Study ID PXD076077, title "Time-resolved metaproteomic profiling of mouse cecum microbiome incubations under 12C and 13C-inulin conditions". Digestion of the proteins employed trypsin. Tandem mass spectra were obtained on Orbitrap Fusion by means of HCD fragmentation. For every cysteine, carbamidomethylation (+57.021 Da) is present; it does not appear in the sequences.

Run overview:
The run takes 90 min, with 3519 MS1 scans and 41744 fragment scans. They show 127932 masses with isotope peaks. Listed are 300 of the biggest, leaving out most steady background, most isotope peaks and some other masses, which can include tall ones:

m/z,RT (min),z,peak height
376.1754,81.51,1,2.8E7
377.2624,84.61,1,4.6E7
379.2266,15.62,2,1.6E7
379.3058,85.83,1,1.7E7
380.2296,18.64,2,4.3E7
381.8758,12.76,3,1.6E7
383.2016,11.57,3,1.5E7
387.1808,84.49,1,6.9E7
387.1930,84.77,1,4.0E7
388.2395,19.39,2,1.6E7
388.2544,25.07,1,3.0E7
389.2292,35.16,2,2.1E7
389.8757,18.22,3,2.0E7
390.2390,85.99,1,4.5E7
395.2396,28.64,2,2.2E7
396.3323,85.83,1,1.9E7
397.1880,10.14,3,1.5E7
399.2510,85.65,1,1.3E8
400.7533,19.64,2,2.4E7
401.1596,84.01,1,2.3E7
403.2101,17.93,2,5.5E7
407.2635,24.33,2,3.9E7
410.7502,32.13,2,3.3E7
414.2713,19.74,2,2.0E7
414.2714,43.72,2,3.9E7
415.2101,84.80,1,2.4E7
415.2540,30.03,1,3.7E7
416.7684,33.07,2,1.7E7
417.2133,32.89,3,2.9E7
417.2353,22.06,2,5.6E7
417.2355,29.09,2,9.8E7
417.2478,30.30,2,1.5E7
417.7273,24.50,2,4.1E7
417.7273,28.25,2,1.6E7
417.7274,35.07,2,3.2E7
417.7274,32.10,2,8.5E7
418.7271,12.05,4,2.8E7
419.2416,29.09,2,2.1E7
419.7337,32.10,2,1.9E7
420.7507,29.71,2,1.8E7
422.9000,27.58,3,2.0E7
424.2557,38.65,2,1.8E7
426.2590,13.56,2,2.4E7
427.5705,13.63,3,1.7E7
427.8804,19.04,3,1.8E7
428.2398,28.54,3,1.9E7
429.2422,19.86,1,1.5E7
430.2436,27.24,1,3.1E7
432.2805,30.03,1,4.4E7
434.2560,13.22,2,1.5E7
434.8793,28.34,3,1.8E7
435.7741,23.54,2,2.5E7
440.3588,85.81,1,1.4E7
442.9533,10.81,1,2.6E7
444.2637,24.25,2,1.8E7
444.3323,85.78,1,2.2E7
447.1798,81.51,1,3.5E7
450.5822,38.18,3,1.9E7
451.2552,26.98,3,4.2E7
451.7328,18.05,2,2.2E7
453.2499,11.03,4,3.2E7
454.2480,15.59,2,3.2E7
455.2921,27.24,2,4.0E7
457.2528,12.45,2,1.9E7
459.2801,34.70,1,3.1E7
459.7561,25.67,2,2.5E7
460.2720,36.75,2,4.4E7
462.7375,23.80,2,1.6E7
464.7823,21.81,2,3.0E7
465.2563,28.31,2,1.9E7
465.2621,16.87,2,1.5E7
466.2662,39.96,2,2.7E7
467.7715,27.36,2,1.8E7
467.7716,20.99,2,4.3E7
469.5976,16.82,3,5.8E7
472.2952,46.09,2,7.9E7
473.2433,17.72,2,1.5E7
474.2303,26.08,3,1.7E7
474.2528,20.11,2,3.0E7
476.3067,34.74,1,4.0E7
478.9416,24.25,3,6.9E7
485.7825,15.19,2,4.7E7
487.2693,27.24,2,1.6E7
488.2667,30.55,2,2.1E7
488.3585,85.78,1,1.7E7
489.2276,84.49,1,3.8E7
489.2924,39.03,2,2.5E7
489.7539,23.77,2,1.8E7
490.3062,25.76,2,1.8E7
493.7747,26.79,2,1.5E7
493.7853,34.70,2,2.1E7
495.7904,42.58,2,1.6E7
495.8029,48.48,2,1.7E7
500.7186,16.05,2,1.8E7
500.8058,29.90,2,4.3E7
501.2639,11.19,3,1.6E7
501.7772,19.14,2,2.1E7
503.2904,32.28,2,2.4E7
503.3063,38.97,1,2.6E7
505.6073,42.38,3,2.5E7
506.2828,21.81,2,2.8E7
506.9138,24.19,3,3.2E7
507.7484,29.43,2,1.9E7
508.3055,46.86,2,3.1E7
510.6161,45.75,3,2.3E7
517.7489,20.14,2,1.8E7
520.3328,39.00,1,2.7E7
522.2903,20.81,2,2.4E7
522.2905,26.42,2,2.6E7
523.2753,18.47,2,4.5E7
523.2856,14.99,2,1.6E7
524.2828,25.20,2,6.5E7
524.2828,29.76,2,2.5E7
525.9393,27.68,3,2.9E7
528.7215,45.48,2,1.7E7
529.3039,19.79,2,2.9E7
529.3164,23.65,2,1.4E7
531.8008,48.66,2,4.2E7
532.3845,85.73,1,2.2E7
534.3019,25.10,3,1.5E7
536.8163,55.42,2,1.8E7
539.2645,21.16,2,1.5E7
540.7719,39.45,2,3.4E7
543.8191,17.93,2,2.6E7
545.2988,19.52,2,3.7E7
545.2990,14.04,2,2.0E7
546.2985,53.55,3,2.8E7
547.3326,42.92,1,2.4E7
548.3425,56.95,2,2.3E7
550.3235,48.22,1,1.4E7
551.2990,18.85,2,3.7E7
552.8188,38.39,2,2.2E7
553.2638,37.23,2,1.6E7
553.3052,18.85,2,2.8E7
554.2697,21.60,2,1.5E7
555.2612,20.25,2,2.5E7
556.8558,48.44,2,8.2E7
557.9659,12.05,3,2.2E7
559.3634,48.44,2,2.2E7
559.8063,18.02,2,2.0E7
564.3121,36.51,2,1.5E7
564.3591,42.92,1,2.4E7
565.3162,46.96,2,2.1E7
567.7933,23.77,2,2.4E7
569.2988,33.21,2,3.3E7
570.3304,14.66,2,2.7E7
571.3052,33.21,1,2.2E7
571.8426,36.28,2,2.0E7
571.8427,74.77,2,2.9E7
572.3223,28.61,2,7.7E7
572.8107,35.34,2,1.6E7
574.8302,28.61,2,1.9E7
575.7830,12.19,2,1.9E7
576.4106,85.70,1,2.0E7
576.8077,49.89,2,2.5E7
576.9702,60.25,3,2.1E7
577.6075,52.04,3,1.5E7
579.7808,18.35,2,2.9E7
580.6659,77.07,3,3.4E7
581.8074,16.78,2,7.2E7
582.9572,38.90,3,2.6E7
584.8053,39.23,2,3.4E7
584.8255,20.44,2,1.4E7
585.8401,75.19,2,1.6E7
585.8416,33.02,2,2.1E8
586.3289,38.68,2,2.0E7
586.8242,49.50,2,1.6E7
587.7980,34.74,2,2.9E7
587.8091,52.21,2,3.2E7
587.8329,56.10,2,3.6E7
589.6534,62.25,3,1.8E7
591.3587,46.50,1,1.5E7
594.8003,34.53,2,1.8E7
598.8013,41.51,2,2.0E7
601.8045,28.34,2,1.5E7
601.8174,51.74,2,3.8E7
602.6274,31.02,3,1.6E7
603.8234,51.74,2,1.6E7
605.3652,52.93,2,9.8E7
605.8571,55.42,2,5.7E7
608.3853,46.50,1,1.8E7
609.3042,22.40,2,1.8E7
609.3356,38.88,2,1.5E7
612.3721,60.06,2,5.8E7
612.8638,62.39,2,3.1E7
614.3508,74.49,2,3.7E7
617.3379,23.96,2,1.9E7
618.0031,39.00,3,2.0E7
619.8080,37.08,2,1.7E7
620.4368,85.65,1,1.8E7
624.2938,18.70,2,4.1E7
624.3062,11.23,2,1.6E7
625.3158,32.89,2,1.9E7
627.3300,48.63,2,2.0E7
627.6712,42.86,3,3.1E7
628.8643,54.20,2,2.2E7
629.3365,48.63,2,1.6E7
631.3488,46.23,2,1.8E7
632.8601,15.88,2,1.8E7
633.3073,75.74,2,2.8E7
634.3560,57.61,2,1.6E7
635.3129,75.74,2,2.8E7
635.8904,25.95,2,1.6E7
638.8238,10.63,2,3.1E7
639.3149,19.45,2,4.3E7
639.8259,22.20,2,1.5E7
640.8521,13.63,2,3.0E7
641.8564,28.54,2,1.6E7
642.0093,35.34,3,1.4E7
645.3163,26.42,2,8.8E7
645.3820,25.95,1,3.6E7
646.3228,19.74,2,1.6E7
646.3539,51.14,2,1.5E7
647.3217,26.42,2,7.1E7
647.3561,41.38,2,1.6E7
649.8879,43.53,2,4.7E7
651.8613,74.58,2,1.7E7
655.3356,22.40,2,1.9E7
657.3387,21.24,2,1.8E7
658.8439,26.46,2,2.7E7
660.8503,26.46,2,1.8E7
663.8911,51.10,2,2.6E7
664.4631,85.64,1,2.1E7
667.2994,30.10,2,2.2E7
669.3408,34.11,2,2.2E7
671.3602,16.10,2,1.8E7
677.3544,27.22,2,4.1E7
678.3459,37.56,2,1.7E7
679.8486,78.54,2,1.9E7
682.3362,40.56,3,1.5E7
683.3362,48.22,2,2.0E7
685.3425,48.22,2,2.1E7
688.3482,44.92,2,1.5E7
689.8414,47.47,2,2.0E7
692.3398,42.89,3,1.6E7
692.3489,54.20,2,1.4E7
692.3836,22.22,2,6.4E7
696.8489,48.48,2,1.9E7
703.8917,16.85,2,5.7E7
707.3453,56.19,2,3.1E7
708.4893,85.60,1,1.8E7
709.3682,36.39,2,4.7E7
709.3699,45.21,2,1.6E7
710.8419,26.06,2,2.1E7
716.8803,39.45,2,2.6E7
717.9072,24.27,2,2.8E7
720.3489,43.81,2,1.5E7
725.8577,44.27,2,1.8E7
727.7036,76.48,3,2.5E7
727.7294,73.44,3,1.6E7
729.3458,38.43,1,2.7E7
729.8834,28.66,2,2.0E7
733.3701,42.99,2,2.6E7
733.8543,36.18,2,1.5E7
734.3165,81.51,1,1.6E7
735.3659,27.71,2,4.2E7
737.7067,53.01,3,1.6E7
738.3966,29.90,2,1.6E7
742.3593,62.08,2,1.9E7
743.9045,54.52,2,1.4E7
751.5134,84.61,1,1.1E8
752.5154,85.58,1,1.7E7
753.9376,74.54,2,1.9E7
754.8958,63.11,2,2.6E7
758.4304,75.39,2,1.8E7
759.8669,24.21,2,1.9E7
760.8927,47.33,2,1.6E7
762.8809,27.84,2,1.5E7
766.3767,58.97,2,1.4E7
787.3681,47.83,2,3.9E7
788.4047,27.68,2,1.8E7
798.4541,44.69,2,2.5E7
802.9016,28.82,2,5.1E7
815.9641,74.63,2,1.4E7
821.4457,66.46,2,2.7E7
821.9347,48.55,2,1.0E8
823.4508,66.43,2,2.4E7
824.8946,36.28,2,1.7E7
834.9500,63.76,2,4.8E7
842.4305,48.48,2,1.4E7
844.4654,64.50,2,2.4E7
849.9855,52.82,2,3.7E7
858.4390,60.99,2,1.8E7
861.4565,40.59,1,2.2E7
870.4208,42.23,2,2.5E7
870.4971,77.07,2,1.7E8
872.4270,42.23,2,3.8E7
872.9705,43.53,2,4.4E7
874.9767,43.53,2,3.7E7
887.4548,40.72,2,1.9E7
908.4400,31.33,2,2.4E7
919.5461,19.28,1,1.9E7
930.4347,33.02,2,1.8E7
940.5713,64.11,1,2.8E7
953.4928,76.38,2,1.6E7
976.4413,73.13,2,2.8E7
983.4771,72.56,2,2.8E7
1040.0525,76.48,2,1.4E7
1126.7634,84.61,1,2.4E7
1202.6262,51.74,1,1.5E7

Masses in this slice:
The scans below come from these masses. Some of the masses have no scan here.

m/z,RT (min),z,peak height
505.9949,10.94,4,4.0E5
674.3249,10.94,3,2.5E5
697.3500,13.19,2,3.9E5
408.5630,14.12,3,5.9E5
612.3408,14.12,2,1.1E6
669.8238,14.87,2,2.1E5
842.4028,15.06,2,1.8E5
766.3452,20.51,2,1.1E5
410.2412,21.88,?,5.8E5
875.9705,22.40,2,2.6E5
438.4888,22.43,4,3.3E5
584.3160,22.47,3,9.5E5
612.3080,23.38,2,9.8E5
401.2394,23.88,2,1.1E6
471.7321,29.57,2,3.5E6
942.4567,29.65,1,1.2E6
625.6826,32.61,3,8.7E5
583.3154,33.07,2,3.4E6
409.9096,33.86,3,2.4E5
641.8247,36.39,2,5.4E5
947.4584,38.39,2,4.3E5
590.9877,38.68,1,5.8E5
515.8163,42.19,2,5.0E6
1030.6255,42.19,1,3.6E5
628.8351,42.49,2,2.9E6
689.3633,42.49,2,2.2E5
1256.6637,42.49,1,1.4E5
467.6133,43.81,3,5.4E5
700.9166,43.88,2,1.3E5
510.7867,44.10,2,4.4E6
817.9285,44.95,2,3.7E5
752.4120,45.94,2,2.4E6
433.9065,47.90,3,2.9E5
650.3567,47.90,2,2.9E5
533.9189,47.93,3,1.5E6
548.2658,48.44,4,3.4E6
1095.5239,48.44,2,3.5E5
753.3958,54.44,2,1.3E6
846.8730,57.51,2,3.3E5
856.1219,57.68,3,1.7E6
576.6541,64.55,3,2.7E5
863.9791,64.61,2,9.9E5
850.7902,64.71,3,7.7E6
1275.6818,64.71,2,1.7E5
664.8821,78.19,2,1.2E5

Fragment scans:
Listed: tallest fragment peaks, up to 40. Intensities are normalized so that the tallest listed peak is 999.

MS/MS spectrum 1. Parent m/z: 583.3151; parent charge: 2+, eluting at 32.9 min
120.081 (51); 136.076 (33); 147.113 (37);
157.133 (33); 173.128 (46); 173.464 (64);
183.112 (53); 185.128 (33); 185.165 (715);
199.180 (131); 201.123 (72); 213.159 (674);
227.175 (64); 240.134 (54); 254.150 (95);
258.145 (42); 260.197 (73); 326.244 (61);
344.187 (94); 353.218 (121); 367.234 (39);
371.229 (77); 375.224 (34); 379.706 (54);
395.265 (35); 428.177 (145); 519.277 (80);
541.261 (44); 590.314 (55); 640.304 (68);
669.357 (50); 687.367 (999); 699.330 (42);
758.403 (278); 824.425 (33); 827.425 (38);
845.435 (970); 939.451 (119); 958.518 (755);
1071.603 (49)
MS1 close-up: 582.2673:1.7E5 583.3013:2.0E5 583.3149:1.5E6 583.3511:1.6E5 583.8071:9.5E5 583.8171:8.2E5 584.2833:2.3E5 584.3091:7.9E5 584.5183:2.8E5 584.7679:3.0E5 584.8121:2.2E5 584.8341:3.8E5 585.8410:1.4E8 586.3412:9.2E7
Top hit: ILDAIYQSSR (probable)
Explained peaks: 199.18 [a2], 939.45 [y8], 640.30 [y5], 227.18 [b2], 136.08 [Y immonium], 824.43 [y7]

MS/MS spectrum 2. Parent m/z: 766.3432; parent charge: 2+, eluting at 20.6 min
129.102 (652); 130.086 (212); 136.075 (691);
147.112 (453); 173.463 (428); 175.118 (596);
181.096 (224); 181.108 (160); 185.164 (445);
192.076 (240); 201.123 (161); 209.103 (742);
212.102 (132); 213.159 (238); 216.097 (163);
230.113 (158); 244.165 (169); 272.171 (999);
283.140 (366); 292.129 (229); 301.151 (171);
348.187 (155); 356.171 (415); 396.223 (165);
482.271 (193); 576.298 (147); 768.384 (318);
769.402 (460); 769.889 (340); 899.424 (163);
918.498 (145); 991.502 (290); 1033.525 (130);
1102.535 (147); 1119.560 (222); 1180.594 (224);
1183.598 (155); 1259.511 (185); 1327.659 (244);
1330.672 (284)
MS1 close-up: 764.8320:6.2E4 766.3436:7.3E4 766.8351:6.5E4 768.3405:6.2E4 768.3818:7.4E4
Top hit: no peptide assigned

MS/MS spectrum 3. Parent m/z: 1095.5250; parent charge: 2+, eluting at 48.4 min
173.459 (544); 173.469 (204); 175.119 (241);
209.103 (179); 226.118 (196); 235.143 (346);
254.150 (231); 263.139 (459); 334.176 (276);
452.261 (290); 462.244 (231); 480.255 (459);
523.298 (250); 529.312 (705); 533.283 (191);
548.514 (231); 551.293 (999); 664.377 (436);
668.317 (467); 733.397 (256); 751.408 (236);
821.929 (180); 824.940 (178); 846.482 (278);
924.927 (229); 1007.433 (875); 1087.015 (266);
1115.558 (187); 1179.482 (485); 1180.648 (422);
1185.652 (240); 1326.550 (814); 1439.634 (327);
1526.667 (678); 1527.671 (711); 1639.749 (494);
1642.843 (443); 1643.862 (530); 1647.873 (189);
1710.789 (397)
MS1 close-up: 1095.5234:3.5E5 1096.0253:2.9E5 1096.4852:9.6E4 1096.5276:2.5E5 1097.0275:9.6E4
Top hit: AIASHALSIFGDHSDVYACR (probable)
Explained peaks: 551.29 [b6], 1007.43 [y8], 1326.55 [y11], 1527.67 [y13 iso1], 1526.67 [y13], 1639.75 [y14], 1179.48 [y10], 668.32 [y5], 263.14 [VY internal], 480.26 [b5], 664.38 [b7], 1710.79 [y15], 235.14 [VY-CO internal], 1439.63 [y12], 452.26 [a5], 846.48 [b9-H2O], 334.18 [VYA internal], 1087.02 [p-NH3++], 733.40 [b8-H2O], 523.30 [a6], 175.12 [y1], 751.41 [b8], 462.24 [b5-H2O], 533.28 [b6-H2O], 209.10 [HA internal]

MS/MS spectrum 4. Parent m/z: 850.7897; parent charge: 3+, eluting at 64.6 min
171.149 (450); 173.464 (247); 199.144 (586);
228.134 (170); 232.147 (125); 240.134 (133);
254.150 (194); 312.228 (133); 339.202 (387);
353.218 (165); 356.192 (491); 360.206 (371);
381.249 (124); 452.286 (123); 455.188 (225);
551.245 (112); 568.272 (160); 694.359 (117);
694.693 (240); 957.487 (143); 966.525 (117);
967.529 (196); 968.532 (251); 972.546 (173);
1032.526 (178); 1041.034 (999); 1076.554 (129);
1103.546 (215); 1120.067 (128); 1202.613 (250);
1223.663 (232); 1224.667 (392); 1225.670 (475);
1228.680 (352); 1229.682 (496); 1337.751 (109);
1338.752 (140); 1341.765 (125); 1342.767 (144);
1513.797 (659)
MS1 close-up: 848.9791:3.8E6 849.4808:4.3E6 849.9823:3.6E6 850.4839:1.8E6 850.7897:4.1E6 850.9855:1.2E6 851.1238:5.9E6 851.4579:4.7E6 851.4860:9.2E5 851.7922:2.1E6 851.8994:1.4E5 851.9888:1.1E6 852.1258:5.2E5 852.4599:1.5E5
Top hit: VVISAPAGNDLPTIVFNTNHETLK (probable)
Explained peaks: 1041.03 [y19++], 1513.80 [y13], 199.14 [b2], 171.15 [a2], 1202.61 [y10], 455.19 [PAGND internal], 1103.55 [y9], 1032.53 [y19-NH3++], 568.27 [PAGNDL internal], 312.23 [b3], 240.13 [APA internal], 1076.55 [y20++], 1120.07 [y21++], 381.25 [b4-H2O], 452.29 [b5-H2O]

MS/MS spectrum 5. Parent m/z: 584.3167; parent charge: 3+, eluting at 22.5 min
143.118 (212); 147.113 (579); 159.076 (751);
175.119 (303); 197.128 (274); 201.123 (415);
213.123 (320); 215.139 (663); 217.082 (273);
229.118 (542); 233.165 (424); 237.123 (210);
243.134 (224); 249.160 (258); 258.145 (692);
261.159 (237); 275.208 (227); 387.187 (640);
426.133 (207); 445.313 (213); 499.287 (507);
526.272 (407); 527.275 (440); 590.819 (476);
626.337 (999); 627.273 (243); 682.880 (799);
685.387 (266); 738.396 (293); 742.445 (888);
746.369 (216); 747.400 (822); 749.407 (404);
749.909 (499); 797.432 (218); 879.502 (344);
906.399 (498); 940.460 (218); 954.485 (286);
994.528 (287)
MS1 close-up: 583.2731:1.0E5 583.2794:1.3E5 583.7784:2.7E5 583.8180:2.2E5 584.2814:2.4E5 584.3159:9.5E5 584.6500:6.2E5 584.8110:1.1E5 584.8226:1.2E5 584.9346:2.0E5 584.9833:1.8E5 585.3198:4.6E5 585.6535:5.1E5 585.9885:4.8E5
Top hit: TGVEIASVDHPAEGLKK (confident)
Explained peaks: 626.34 [y12++], 742.45 [y7], 747.40 [y14++], 682.88 [y13++], 159.08 [b2], 258.15 [b3], 215.14 [EI-CO internal], 387.19 [b4], 147.11 [y1], 229.12 [VE internal], 590.82 [y11++], 201.12 [VE-CO internal], 879.50 [y8], 738.40 [y14-H2O++], 994.53 [y9], 275.21 [y2], 243.13 [EI internal], 445.31 [y4]

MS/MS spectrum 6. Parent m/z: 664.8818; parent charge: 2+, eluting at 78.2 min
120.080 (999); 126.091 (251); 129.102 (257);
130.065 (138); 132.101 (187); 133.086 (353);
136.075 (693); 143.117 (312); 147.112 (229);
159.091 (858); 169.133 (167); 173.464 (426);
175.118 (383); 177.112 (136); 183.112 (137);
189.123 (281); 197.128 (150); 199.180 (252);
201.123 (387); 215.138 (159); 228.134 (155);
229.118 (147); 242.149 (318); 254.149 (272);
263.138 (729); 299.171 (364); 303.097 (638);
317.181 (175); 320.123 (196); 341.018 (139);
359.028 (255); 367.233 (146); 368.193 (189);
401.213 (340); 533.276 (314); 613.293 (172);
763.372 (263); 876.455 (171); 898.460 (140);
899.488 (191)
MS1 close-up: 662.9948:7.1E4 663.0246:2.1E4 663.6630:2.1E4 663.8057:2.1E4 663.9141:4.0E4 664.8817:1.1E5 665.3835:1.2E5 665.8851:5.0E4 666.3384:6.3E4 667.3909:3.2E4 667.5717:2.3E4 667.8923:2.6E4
Top hit: LGGFSAIGPVLQGL (probable)
Explained peaks: 120.08 [F immonium], 299.17 [y3-H2O], 242.15 [AIG internal], 533.28 [b6], 143.12 [a2], 189.12 [y2], 254.15 [GPV internal], 899.49 [b10], 132.10 [y1], 317.18 [y3], 228.13 [b3], 367.23 [IGPV internal]

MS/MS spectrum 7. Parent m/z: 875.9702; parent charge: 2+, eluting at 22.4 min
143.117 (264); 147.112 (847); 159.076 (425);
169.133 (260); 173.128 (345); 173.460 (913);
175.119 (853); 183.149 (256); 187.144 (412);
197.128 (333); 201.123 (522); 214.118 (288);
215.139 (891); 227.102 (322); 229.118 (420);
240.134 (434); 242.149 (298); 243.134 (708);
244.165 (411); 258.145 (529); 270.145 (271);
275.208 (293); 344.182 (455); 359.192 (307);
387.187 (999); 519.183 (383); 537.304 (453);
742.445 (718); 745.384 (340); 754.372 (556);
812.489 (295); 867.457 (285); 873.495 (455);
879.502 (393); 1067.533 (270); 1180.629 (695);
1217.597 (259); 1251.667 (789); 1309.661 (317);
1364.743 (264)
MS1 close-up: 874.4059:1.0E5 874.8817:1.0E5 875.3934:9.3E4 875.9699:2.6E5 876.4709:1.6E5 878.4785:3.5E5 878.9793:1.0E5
Same neutral mass as scan 5, at another charge and at about the same time. The peaks in common include scan 5's b2, b3, b4, y1, y2, y7 and y8.
Top hit: TGVEIASVDHPAEGLKK (confident)
Explained peaks: 387.19 [b4], 147.11 [y1], 1251.67 [y12], 742.45 [y7], 1180.63 [y11], 258.15 [b3], 240.13 [b3-H2O], 159.08 [b2], 879.50 [y8], 359.19 [a4], 275.21 [y2], 867.46 [p-NH3++], 1364.74 [y13]

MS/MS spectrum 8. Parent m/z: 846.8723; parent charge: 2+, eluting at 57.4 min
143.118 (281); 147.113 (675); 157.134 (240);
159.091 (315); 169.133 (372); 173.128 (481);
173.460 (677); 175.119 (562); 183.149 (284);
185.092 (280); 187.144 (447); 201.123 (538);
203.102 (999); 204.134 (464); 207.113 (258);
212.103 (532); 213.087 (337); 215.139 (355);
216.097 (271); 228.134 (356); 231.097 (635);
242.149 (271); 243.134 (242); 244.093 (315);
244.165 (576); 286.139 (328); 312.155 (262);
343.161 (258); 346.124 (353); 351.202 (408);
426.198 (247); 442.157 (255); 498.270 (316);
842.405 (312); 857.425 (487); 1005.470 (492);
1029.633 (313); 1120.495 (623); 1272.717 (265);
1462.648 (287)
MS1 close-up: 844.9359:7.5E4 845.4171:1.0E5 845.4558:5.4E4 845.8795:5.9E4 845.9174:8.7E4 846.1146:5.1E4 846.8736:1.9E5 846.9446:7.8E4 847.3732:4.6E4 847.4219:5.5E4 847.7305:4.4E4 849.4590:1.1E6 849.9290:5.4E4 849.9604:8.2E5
Top hit: TESGEVDYAQDFFGK (probable)
Explained peaks: 203.10 [a2], 147.11 [y1], 231.10 [b2], 204.13 [y2], 351.20 [y3], 213.09 [b2-H2O], 286.14 [GEV internal], 498.27 [y4], 1462.65 [y13]

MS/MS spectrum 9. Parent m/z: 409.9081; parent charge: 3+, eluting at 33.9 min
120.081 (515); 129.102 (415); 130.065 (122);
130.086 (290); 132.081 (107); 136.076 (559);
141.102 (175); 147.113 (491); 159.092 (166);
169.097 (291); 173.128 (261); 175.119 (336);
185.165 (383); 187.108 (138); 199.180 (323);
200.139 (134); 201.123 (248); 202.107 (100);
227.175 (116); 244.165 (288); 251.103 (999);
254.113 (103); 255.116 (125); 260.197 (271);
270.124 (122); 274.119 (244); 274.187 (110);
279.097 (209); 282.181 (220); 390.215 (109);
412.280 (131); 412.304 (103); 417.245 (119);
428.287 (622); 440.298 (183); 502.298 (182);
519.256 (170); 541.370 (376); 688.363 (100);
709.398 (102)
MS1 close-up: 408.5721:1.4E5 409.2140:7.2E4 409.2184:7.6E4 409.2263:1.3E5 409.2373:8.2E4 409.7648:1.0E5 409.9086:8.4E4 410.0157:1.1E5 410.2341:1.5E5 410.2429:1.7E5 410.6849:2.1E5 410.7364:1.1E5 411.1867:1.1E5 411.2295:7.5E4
Top hit: VLIVSHGDFIK (possible)
Explained peaks: 120.08 [F immonium], 147.11 [y1], 129.10 [y1-H2O], 185.17 [a2], 130.09 [y1-NH3], 260.20 [y2]

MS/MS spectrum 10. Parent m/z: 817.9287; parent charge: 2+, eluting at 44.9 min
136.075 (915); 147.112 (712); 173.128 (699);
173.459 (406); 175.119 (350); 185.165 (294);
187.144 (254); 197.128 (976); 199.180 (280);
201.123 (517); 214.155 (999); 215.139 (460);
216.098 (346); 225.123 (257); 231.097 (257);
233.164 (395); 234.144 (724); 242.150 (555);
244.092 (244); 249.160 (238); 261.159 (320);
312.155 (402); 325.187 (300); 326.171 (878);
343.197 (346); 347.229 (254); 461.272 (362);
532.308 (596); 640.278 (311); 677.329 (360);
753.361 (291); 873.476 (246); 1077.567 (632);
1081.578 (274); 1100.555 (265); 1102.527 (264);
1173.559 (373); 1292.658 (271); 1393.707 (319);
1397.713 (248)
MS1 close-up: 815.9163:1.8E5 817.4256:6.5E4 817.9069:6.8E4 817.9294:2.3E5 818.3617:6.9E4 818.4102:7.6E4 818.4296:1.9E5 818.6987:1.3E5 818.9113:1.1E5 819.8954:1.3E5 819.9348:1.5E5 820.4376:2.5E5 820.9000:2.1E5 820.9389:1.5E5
Top hit: QLTSQGFNNIANLSK (confident)
Explained peaks: 214.16 [a2], 197.13 [LT-H2O internal], 326.17 [b3-NH3], 234.14 [y2], 147.11 [y1], 173.13 [LS-CO internal], 1077.57 [y10], 532.31 [y5], 242.15 [b2], 201.12 [LS internal], 215.14 [LT internal], 461.27 [y4], 216.10 [SQ internal], 343.20 [b3], 1393.71 [y13], 325.19 [b3-H2O], 1292.66 [y12], 225.12 [b2-NH3], 347.23 [y3], 187.14 [LT-CO internal], 873.48 [y8]

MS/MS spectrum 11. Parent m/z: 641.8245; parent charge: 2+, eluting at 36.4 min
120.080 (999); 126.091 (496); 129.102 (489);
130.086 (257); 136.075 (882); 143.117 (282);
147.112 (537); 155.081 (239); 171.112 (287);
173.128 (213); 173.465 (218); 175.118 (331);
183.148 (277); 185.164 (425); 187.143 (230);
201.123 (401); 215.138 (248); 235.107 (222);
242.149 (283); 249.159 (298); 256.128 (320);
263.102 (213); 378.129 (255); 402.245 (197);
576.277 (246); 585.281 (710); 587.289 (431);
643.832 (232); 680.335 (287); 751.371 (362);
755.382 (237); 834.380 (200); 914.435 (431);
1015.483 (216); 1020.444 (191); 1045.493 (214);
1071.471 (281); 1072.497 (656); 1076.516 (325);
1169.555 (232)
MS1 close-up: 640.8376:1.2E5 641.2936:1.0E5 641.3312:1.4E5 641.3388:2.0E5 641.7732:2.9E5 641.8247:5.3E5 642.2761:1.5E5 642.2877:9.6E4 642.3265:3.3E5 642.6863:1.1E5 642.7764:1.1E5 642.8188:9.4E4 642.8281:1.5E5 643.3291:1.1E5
Top hit: LPGTYAYDNLR (confident)
Explained peaks: 136.08 [Y immonium], 585.28 [y10++], 1072.50 [y9], 914.44 [y7], 751.37 [y6], 175.12 [y1], 256.13 [PGT internal], 680.34 [y5], 183.15 [a2], 576.28 [y10-H2O++], 1169.56 [y10], 1015.48 [y8], 402.25 [y3]

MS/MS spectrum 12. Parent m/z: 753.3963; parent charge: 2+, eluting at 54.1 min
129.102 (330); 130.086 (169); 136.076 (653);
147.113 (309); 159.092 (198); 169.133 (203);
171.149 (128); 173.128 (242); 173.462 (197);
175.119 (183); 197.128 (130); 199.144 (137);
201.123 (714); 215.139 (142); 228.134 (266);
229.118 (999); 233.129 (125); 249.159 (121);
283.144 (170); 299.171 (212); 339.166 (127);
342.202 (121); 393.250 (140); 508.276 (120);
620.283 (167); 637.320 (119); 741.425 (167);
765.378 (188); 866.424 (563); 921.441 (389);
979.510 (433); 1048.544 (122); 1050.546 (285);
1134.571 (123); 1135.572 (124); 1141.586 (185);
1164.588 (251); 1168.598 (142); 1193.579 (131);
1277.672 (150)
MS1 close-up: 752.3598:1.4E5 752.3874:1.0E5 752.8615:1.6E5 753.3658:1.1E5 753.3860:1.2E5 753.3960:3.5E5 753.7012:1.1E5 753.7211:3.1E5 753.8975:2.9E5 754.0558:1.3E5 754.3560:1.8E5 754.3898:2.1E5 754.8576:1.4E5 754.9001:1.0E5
Top hit: VELNALTQEDFVK (confident)
Explained peaks: 229.12 [b2], 201.12 [a2], 866.42 [y7], 979.51 [y8], 129.10 [y1-H2O], 147.11 [y1], 1050.55 [y9], 228.13 [LN internal], 1164.59 [y10], 299.17 [LNA internal], 765.38 [y6], 130.09 [y1-NH3], 1277.67 [y11], 215.14 [LT internal], 393.25 [y3], 197.13 [LT-H2O internal], 342.20 [b3], 508.28 [y4], 637.32 [y5]

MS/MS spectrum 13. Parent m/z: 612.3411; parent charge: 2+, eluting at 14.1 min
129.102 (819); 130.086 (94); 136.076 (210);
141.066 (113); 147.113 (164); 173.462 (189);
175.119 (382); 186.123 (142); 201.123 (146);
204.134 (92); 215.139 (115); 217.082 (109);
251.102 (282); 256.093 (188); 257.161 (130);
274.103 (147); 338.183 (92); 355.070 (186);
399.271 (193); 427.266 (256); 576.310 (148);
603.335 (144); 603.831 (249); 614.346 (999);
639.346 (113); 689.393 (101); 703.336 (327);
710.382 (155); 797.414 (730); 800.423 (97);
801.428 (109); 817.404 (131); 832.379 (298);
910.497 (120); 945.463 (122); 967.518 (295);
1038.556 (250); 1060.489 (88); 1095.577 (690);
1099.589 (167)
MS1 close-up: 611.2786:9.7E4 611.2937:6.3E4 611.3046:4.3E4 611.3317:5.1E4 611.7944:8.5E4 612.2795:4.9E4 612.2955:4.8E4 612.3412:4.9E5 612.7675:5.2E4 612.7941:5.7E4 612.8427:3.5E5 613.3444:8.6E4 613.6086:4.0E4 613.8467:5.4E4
Top hit: KGAGISATYTVR (confident)
Explained peaks: 797.41 [y7], 1095.58 [y11], 175.12 [y1], 967.52 [y9], 427.27 [b5], 1038.56 [y10], 603.83 [p-NH3++], 136.08 [Y immonium], 399.27 [a5], 710.38 [y6], 201.12 [IS internal], 603.34 [p-H2O++], 186.12 [b2], 257.16 [b3], 910.50 [y8], 639.35 [y5]

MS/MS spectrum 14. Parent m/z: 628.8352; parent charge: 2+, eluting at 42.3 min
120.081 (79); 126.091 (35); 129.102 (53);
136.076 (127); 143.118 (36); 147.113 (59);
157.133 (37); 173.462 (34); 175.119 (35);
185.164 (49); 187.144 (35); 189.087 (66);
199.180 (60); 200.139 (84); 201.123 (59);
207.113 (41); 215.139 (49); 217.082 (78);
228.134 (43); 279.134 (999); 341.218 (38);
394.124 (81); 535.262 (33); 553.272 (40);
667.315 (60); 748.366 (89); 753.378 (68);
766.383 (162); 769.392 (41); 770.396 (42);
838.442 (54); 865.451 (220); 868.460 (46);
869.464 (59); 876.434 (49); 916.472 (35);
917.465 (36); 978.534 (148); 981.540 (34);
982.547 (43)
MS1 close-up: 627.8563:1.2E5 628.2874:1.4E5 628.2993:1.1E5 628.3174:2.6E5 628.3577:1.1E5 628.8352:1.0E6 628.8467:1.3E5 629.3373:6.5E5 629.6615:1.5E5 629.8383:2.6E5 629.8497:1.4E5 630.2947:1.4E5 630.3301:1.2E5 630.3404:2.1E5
Top hit: ASAHSVNVVIPY (probable)
Explained peaks: 279.13 [y2], 865.45 [b9], 766.38 [b8], 978.53 [b10], 136.08 [Y immonium], 748.37 [b8-H2O], 667.32 [b7], 553.27 [b6], 535.26 [b6-H2O]

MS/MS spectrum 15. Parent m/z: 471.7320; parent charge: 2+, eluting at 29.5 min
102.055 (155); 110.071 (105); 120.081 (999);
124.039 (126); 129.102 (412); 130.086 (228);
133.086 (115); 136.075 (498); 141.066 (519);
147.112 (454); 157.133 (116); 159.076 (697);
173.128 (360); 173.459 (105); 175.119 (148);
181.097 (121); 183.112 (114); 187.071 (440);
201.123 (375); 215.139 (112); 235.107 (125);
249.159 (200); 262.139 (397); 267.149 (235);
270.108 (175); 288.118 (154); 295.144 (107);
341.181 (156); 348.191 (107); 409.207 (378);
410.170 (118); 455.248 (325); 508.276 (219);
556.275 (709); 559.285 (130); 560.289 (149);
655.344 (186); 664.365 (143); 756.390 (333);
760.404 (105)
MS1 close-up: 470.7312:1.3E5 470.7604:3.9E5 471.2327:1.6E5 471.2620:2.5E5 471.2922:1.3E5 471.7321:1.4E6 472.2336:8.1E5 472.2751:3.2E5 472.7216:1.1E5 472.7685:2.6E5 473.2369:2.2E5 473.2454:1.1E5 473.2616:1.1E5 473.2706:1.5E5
Top hit: GETVFFDK (probable)
Explained peaks: 120.08 [F immonium], 556.28 [y4], 159.08 [a2], 147.11 [y1], 187.07 [b2], 129.10 [y1-H2O], 262.14 [y2], 409.21 [y3], 201.12 [TV internal], 173.13 [TV-CO internal], 756.39 [y6], 267.15 [FF-CO internal], 130.09 [y1-NH3], 655.34 [y5], 270.11 [b3-H2O], 102.06 [E immonium], 288.12 [b3], 410.17 [FFD internal], 183.11 [TV-H2O internal], 295.14 [FF internal], 348.19 [TVF internal]

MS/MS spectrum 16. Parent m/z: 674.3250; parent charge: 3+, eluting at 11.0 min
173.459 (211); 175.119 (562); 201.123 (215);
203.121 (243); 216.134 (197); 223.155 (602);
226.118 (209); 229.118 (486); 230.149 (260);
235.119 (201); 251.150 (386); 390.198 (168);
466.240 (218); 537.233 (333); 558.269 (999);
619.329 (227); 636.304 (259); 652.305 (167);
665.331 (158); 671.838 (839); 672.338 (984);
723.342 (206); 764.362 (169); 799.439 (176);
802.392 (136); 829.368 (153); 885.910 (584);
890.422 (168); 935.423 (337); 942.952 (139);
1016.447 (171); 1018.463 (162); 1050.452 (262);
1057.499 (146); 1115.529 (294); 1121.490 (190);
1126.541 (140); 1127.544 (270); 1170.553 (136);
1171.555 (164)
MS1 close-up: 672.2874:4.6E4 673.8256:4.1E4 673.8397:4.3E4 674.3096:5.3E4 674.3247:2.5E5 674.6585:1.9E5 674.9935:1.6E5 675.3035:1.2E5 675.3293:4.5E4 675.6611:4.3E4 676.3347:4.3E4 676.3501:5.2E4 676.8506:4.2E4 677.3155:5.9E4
Top hit: HILTSHEQGASHAADGYAR (probable)
Explained peaks: 223.16 [a2], 885.91 [y17++], 175.12 [y1], 251.15 [b2], 466.24 [y4], 723.34 [y7], 652.31 [y6], 1018.46 [y10], 829.37 [y16++], 1057.50 [b10-NH3]

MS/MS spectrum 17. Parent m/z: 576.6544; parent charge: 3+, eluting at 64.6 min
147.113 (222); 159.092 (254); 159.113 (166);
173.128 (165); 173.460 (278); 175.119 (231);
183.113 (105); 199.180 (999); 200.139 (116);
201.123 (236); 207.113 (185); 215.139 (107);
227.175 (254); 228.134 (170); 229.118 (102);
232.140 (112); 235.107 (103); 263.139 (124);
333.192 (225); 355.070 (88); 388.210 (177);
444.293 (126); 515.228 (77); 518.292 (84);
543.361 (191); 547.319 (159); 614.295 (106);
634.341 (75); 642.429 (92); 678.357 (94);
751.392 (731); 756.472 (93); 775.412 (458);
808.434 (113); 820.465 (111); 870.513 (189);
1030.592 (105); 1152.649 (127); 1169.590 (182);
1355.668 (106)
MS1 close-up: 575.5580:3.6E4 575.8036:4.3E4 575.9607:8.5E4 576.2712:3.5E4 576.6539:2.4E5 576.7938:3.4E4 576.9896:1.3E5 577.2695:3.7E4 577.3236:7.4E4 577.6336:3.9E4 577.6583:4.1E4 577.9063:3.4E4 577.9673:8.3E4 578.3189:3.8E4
Top hit: INNVGLIEVPMGTTLR isolated at M+1 (likely)
Explained peaks: 775.41 [y7], 175.12 [y1], 388.21 [y7++], 228.13 [b2], 547.32 [y5], 200.14 [a2], 678.36 [y6]

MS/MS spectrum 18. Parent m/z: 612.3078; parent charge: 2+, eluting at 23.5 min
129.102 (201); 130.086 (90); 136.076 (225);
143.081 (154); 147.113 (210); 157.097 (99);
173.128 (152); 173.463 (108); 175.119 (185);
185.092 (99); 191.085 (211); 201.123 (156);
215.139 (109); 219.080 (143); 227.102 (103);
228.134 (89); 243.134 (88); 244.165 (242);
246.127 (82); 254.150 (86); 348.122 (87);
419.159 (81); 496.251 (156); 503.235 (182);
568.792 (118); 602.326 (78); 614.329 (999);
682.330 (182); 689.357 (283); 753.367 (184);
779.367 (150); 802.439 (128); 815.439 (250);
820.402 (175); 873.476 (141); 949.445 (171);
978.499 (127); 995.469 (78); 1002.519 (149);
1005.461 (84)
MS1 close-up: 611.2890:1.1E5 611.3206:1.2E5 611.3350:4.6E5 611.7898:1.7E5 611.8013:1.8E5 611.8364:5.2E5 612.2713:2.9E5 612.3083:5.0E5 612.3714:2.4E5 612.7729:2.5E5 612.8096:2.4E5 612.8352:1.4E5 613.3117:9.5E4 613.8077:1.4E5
Top hit: SPQQM(ox)FGAITK (probable)
Explained peaks: 147.11 [y1], 129.10 [y1-H2O], 568.79 [y10++], 157.10 [a2], 185.09 [b2], 130.09 [y1-NH3]
Apparently also in the isolation window: LNNQAWGTYR/2 at m/z 611.80, with 175.12 [y1], 228.13 [b2], 496.25 [y4], 682.33 [y5], 753.37 [y6], 995.47 [y8]

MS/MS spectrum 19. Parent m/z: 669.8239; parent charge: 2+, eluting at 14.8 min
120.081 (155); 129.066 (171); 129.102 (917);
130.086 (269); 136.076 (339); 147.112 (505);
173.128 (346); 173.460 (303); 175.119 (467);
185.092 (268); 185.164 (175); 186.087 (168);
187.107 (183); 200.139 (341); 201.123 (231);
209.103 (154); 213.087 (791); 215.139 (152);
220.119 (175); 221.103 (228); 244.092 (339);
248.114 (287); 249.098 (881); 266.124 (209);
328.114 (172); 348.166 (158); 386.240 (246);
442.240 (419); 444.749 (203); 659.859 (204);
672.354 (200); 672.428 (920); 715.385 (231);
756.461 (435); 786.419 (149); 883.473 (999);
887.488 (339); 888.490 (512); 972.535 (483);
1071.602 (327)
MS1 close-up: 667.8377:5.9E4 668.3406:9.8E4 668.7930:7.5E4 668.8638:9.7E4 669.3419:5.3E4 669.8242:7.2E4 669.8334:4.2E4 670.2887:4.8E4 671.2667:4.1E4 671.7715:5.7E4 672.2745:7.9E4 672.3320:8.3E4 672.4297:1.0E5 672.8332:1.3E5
Top hit: AGDPDPANNAQLR (confident)
Explained peaks: 883.47 [y8], 175.12 [y1], 442.24 [y8++], 244.09 [b3], 715.39 [y6], 129.07 [b2], 786.42 [y7]

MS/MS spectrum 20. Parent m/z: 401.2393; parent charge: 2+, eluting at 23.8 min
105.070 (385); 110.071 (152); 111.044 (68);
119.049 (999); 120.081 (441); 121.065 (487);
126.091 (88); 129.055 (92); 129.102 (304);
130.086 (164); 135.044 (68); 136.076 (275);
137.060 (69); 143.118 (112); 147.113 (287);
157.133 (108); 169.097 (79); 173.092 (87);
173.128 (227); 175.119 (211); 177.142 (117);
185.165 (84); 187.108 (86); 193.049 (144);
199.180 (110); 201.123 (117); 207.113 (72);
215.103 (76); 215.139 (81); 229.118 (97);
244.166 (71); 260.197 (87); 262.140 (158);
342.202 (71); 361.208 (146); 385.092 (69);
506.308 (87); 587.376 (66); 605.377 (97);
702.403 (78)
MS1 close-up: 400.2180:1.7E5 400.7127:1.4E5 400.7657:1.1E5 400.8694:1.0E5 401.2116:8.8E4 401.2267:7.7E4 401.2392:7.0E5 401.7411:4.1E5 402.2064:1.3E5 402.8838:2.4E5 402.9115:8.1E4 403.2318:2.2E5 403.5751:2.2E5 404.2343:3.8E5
Top hit: DILVVDK (likely)
Explained peaks: 129.10 [y1-H2O], 147.11 [y1], 130.09 [y1-NH3], 262.14 [y2], 361.21 [y3], 201.12 [a2], 229.12 [b2], 342.20 [b3]

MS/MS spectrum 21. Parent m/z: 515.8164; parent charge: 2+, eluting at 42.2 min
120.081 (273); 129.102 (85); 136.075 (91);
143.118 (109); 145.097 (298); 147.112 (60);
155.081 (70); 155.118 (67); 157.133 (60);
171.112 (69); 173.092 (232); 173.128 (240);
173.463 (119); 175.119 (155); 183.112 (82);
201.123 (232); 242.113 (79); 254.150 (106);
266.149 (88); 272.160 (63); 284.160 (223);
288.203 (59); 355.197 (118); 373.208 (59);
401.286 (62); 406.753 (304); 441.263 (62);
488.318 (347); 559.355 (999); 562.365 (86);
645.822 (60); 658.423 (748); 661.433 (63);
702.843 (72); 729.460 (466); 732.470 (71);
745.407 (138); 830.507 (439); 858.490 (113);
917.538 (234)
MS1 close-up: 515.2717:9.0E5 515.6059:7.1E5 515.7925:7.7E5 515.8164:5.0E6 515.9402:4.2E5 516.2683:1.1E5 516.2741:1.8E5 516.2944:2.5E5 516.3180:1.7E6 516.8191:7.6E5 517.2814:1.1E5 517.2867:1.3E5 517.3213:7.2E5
Top hit: LSTAVASILR (confident)
Explained peaks: 559.36 [y5], 658.42 [y6], 729.46 [y7], 830.51 [y8], 488.32 [y4], 406.75 [y8-H2O++], 145.10 [TA-CO internal], 173.13 [a2], 917.54 [y9], 173.09 [TA internal], 201.12 [b2], 284.16 [b3-H2O], 175.12 [y1], 355.20 [b4-H2O], 143.12 [AV-CO internal], 254.15 [TAV-H2O internal], 183.11 [b2-H2O], 155.08 [TA-H2O internal], 171.11 [AV internal], 272.16 [TAV internal], 401.29 [y3], 373.21 [b4], 288.20 [y2]

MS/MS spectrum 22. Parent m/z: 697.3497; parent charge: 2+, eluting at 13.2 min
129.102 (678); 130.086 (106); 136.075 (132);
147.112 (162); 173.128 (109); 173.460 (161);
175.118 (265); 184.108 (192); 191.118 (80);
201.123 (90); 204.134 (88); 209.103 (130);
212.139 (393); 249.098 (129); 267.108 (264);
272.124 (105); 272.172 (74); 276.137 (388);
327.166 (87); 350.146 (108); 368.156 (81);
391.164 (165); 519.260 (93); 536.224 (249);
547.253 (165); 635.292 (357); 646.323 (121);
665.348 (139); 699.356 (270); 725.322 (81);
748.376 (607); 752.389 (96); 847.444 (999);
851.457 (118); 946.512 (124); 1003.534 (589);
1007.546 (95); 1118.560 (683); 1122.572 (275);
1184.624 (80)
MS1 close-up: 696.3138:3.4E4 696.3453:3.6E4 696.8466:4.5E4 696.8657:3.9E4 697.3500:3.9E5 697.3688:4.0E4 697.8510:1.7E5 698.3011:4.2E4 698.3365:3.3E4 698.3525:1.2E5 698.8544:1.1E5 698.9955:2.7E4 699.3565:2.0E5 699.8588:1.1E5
Top hit: M(ox)KDGVVIVNCSR (confident)
Explained peaks: 847.44 [y7], 1118.56 [y10], 748.38 [y6], 1003.53 [y9], 212.14 [b2-CH4SO], 276.14 [b2], 635.29 [y5], 175.12 [y1], 536.22 [y4], 391.16 [b3], 547.25 [b5], 665.35 [p-CH4SO++], 946.51 [y8], 646.32 [b6], 272.12 [DGV internal], 519.26 [a5], 327.17 [b3-CH4SO]

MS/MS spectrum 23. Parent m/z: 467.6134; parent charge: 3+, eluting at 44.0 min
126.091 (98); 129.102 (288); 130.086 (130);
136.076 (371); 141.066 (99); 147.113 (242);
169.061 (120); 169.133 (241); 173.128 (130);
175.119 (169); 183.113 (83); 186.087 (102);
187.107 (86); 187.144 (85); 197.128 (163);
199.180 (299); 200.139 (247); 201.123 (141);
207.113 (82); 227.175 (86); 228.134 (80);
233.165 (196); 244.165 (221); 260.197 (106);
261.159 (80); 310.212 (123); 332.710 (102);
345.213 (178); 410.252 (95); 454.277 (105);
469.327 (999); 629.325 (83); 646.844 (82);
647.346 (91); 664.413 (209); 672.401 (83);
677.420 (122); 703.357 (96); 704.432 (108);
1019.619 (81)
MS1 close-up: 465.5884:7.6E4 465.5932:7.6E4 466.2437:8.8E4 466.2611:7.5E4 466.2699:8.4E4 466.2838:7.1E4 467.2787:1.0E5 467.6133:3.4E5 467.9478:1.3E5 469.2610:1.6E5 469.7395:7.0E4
Top hit: ANPVLLEPIGHLK (confident)
Explained peaks: 129.10 [y1-H2O], 147.11 [y1], 664.41 [y6], 130.09 [y1-NH3], 169.06 [b2-NH3], 260.20 [y2], 454.28 [y4], 332.71 [y6++], 186.09 [b2], 1019.62 [y9]

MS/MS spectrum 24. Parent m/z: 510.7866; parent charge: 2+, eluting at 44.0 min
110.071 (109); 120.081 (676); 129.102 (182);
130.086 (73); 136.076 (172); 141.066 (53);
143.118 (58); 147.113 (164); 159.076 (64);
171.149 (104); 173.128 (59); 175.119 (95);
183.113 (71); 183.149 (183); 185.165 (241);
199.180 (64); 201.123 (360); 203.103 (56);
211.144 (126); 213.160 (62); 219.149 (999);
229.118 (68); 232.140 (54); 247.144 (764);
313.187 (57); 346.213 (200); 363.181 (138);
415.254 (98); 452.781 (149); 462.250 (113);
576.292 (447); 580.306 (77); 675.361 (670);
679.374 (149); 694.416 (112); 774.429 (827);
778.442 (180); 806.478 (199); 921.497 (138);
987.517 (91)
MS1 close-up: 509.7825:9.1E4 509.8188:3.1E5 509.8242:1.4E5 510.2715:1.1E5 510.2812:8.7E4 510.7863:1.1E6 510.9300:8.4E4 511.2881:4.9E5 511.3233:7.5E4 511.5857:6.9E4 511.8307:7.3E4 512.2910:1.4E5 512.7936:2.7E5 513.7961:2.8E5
Top hit: VFVVNVMGR (confident)
Explained peaks: 219.15 [a2], 774.43 [y7], 247.14 [b2], 120.08 [F immonium], 675.36 [y6], 576.29 [y5], 346.21 [b3], 363.18 [y3], 921.50 [y8], 462.25 [y4], 175.12 [y1], 313.19 [VVN internal], 232.14 [y2]

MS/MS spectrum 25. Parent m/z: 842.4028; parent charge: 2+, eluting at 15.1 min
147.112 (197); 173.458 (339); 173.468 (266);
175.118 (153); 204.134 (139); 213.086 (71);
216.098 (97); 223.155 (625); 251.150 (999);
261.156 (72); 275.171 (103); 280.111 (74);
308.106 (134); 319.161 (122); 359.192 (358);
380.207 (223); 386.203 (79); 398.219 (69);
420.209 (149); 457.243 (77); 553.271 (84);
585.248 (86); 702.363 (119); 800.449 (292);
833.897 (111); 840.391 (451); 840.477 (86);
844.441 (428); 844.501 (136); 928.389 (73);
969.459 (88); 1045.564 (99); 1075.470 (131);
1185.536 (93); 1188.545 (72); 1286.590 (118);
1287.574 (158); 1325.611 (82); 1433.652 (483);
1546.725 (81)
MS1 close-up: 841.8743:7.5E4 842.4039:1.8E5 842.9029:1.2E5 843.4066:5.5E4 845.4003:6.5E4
Top hit: HLFTSESVTEGHPDK (confident)
Explained peaks: 251.15 [b2], 223.16 [a2], 1433.65 [y13], 359.19 [y3], 380.21 [b3-H2O], 147.11 [y1], 1286.59 [y12], 1185.54 [y11], 969.46 [y9], 553.27 [y5], 1325.61 [b12], 1546.73 [y14], 1188.55 [b11], 213.09 [PD internal], 398.22 [b3]

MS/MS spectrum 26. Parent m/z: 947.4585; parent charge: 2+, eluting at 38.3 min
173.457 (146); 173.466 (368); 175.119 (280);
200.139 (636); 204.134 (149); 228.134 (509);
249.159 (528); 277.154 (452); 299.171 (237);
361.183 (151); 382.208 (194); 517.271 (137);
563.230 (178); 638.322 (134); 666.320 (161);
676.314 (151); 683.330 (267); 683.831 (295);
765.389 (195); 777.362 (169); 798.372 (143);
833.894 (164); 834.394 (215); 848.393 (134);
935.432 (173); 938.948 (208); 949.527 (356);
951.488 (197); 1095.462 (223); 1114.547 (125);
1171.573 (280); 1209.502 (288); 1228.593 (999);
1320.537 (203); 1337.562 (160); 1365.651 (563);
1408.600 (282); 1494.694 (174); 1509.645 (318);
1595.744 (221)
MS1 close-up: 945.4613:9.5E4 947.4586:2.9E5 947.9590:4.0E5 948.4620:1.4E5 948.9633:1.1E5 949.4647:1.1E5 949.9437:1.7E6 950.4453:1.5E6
Top hit: NIATEHGGYSVFTGVGER (confident)
Explained peaks: 1228.59 [y12], 200.14 [a2], 1365.65 [y13], 228.13 [b2], 683.83 [y13++ iso1], 1171.57 [y11], 175.12 [y1], 683.33 [y13++], 299.17 [b3], 1595.74 [y15], 834.39 [y16++ iso1], 938.95 [p-NH3++], 951.49 [y9], 765.39 [y7], 382.21 [b4-H2O], 1494.69 [y14], 833.89 [y16++], 666.32 [b6], 361.18 [y3], 798.37 [y15++], 517.27 [y5], 638.32 [a6], 1114.55 [y10]

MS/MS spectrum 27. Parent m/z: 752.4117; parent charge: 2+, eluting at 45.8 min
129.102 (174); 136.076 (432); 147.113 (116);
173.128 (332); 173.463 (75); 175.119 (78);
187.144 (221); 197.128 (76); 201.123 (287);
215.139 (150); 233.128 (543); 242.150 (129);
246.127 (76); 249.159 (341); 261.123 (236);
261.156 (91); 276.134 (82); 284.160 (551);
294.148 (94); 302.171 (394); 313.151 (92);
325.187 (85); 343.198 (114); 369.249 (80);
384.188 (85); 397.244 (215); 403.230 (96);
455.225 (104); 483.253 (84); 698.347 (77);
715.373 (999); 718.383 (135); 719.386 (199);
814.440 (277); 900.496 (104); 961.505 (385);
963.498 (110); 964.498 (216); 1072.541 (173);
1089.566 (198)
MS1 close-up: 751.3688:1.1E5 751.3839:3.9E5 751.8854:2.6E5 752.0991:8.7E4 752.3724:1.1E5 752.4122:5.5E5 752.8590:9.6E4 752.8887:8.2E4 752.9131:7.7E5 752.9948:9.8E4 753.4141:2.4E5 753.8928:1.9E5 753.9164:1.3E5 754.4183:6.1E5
Top hit: SLTIQFVPSQAANK (confident)
Explained peaks: 715.37 [y7], 284.16 [b3-H2O], 302.17 [b3], 961.51 [y9], 173.13 [a2], 201.12 [b2], 814.44 [y8], 187.14 [LT-CO internal], 397.24 [b4-H2O], 1089.57 [y10], 129.10 [y1-H2O], 1072.54 [y10-NH3], 215.14 [LT internal], 242.15 [IQ internal], 147.11 [y1], 343.20 [TIQ internal], 455.23 [PSQAA internal], 403.23 [y4], 313.15 [PSQ internal], 261.16 [y2], 384.19 [PSQA internal], 325.19 [TIQ-H2O internal], 276.13 [QF internal], 698.35 [y7-NH3], 197.13 [VP internal]

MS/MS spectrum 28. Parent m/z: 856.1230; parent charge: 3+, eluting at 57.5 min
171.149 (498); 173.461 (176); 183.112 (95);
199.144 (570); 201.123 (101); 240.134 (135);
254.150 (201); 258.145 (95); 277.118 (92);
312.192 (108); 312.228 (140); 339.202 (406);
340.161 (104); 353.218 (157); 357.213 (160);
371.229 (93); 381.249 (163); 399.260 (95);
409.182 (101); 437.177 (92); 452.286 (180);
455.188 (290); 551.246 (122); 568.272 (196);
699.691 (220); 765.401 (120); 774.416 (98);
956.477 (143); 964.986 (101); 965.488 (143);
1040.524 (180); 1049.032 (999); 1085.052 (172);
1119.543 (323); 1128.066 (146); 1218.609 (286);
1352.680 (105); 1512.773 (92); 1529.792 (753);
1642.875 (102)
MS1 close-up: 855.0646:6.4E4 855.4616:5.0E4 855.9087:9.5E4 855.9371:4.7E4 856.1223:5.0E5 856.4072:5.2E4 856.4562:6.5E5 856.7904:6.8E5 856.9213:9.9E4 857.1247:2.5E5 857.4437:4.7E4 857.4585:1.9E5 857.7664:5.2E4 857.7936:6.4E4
Top hit: unidentified

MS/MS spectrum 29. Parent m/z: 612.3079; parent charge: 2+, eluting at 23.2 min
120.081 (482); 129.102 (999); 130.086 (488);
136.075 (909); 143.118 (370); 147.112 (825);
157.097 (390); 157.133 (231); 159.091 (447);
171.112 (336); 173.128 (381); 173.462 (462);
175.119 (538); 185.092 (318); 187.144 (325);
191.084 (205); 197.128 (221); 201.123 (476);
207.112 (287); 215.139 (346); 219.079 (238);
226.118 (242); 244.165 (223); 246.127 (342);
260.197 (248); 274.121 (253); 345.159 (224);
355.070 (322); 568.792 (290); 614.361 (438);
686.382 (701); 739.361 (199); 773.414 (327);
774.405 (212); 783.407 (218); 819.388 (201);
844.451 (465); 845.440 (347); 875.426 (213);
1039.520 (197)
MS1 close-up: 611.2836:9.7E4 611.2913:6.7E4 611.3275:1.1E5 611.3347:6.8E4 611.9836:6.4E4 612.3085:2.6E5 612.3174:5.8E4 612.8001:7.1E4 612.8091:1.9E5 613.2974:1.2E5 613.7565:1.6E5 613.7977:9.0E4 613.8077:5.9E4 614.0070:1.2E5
The same precursor as scan 18 and at about the same time. The peaks in common include scan 18's b2, y1 and y10++.
Top hit: SPQQM(ox)FGAITK (probable)
Explained peaks: 129.10 [y1-H2O], 147.11 [y1], 130.09 [y1-NH3], 120.08 [F immonium], 157.10 [a2], 185.09 [b2], 568.79 [y10++], 783.41 [y7], 1039.52 [y9]

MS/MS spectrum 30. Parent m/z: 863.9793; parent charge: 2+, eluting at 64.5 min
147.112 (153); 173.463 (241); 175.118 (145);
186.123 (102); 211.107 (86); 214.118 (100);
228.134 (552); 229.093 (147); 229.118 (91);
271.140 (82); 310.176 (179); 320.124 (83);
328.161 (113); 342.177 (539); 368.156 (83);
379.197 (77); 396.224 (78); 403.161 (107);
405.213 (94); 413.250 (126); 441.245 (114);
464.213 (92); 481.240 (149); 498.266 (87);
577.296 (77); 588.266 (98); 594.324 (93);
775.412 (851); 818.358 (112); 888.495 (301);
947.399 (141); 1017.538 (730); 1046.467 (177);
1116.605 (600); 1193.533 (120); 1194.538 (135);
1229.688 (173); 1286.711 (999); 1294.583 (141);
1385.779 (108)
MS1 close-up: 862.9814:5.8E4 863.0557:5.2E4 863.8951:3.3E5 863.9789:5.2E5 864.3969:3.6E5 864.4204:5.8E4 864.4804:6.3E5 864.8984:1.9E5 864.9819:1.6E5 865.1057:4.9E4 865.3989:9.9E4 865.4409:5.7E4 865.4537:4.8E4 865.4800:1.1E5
Top hit: INNVGLIEVPMGTTLR (probable)
Explained peaks: 1286.71 [y12], 775.41 [y7], 1116.61 [y10], 228.13 [b2], 342.18 [b3], 1229.69 [y11], 481.24 [b5-NH3], 229.09 [NN internal], 175.12 [y1], 413.25 [a4], 441.25 [b4], 328.16 [NNV internal], 1385.78 [y13], 186.12 [NV-CO internal], 214.12 [NV internal], 594.32 [b6-NH3], 229.12 [EV internal], 498.27 [b5], 211.11 [b2-NH3], 271.14 [NVG internal]

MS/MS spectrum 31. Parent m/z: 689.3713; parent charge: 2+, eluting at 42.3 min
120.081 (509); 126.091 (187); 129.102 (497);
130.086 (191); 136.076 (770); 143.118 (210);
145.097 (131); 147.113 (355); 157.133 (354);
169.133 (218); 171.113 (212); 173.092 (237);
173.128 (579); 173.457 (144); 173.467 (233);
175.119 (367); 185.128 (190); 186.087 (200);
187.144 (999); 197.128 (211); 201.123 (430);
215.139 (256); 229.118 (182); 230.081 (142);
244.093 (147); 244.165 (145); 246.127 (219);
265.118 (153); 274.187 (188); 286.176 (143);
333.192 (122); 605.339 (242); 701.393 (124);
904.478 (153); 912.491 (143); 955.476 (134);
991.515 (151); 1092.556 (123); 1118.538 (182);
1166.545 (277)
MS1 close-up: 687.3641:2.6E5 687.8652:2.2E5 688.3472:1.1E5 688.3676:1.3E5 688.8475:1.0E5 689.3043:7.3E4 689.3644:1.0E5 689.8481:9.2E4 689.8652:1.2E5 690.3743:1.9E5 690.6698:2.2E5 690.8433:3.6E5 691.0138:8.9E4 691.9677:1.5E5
Top hit: SINASDLAPAYVR isolated at M+1 (probable)
Explained peaks: 136.08 [Y immonium], 173.13 [a2], 201.12 [b2], 175.12 [y1], 605.34 [y5], 274.19 [y2], 904.48 [y8], 991.52 [y9]

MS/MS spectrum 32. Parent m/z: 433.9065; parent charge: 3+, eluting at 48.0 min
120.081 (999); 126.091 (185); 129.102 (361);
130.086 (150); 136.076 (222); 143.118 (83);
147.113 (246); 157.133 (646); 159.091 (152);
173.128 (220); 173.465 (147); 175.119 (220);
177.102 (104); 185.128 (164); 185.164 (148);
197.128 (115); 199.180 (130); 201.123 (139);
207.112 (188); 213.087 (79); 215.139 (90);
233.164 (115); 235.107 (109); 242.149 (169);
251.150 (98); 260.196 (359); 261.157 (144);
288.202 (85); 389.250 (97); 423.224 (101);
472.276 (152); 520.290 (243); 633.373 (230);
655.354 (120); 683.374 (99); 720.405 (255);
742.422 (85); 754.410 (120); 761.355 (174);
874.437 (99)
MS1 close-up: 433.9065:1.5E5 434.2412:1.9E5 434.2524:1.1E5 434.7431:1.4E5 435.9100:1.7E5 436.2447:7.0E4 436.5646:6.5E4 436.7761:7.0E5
Top hit: ALGALLAHYENK (confident)
Explained peaks: 157.13 [a2], 129.10 [y1-H2O], 147.11 [y1], 136.08 [Y immonium], 761.36 [y6], 242.15 [b3], 185.13 [b2], 130.09 [y1-NH3], 261.16 [y2], 874.44 [y7]

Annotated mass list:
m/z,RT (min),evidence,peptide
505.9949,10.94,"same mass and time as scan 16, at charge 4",HILTSHEQGASHAADGYAR
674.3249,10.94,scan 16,HILTSHEQGASHAADGYAR
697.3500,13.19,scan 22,M(ox)KDGVVIVNCSR
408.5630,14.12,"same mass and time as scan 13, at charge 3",KGAGISATYTVR
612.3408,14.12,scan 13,KGAGISATYTVR
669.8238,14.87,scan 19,AGDPDPANNAQLR
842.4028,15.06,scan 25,HLFTSESVTEGHPDK
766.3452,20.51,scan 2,unlabelled
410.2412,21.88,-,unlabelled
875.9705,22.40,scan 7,TGVEIASVDHPAEGLKK
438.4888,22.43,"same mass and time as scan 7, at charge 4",TGVEIASVDHPAEGLKK
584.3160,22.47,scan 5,TGVEIASVDHPAEGLKK
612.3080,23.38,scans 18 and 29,SPQQM(ox)FGAITK
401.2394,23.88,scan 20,DILVVDK (uncertain)
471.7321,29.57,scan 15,GETVFFDK
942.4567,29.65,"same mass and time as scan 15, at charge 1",GETVFFDK
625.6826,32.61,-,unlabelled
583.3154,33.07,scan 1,ILDAIYQSSR
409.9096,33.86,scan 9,VLIVSHGDFIK (uncertain)
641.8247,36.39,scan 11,LPGTYAYDNLR
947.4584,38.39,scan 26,NIATEHGGYSVFTGVGER
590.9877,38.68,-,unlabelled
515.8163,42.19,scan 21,LSTAVASILR
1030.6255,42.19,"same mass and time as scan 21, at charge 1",LSTAVASILR
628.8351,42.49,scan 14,ASAHSVNVVIPY
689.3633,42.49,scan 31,SINASDLAPAYVR isolated at M+1
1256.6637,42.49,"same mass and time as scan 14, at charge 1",ASAHSVNVVIPY
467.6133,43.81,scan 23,ANPVLLEPIGHLK
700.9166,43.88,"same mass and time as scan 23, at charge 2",ANPVLLEPIGHLK
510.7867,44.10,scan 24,VFVVNVMGR
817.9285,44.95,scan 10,QLTSQGFNNIANLSK
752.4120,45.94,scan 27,SLTIQFVPSQAANK
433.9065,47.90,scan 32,ALGALLAHYENK
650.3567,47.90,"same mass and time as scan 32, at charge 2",ALGALLAHYENK
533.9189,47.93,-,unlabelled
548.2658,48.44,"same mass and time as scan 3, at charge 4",AIASHALSIFGDHSDVYACR
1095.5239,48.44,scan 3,AIASHALSIFGDHSDVYACR
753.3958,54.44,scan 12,VELNALTQEDFVK
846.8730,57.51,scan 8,TESGEVDYAQDFFGK
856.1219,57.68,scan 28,unlabelled
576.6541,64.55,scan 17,INNVGLIEVPMGTTLR isolated at M+1 (uncertain)
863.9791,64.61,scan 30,INNVGLIEVPMGTTLR
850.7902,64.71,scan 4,VVISAPAGNDLPTIVFNTNHETLK
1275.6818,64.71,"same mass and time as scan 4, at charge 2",VVISAPAGNDLPTIVFNTNHETLK
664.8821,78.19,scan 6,LGGFSAIGPVLQGL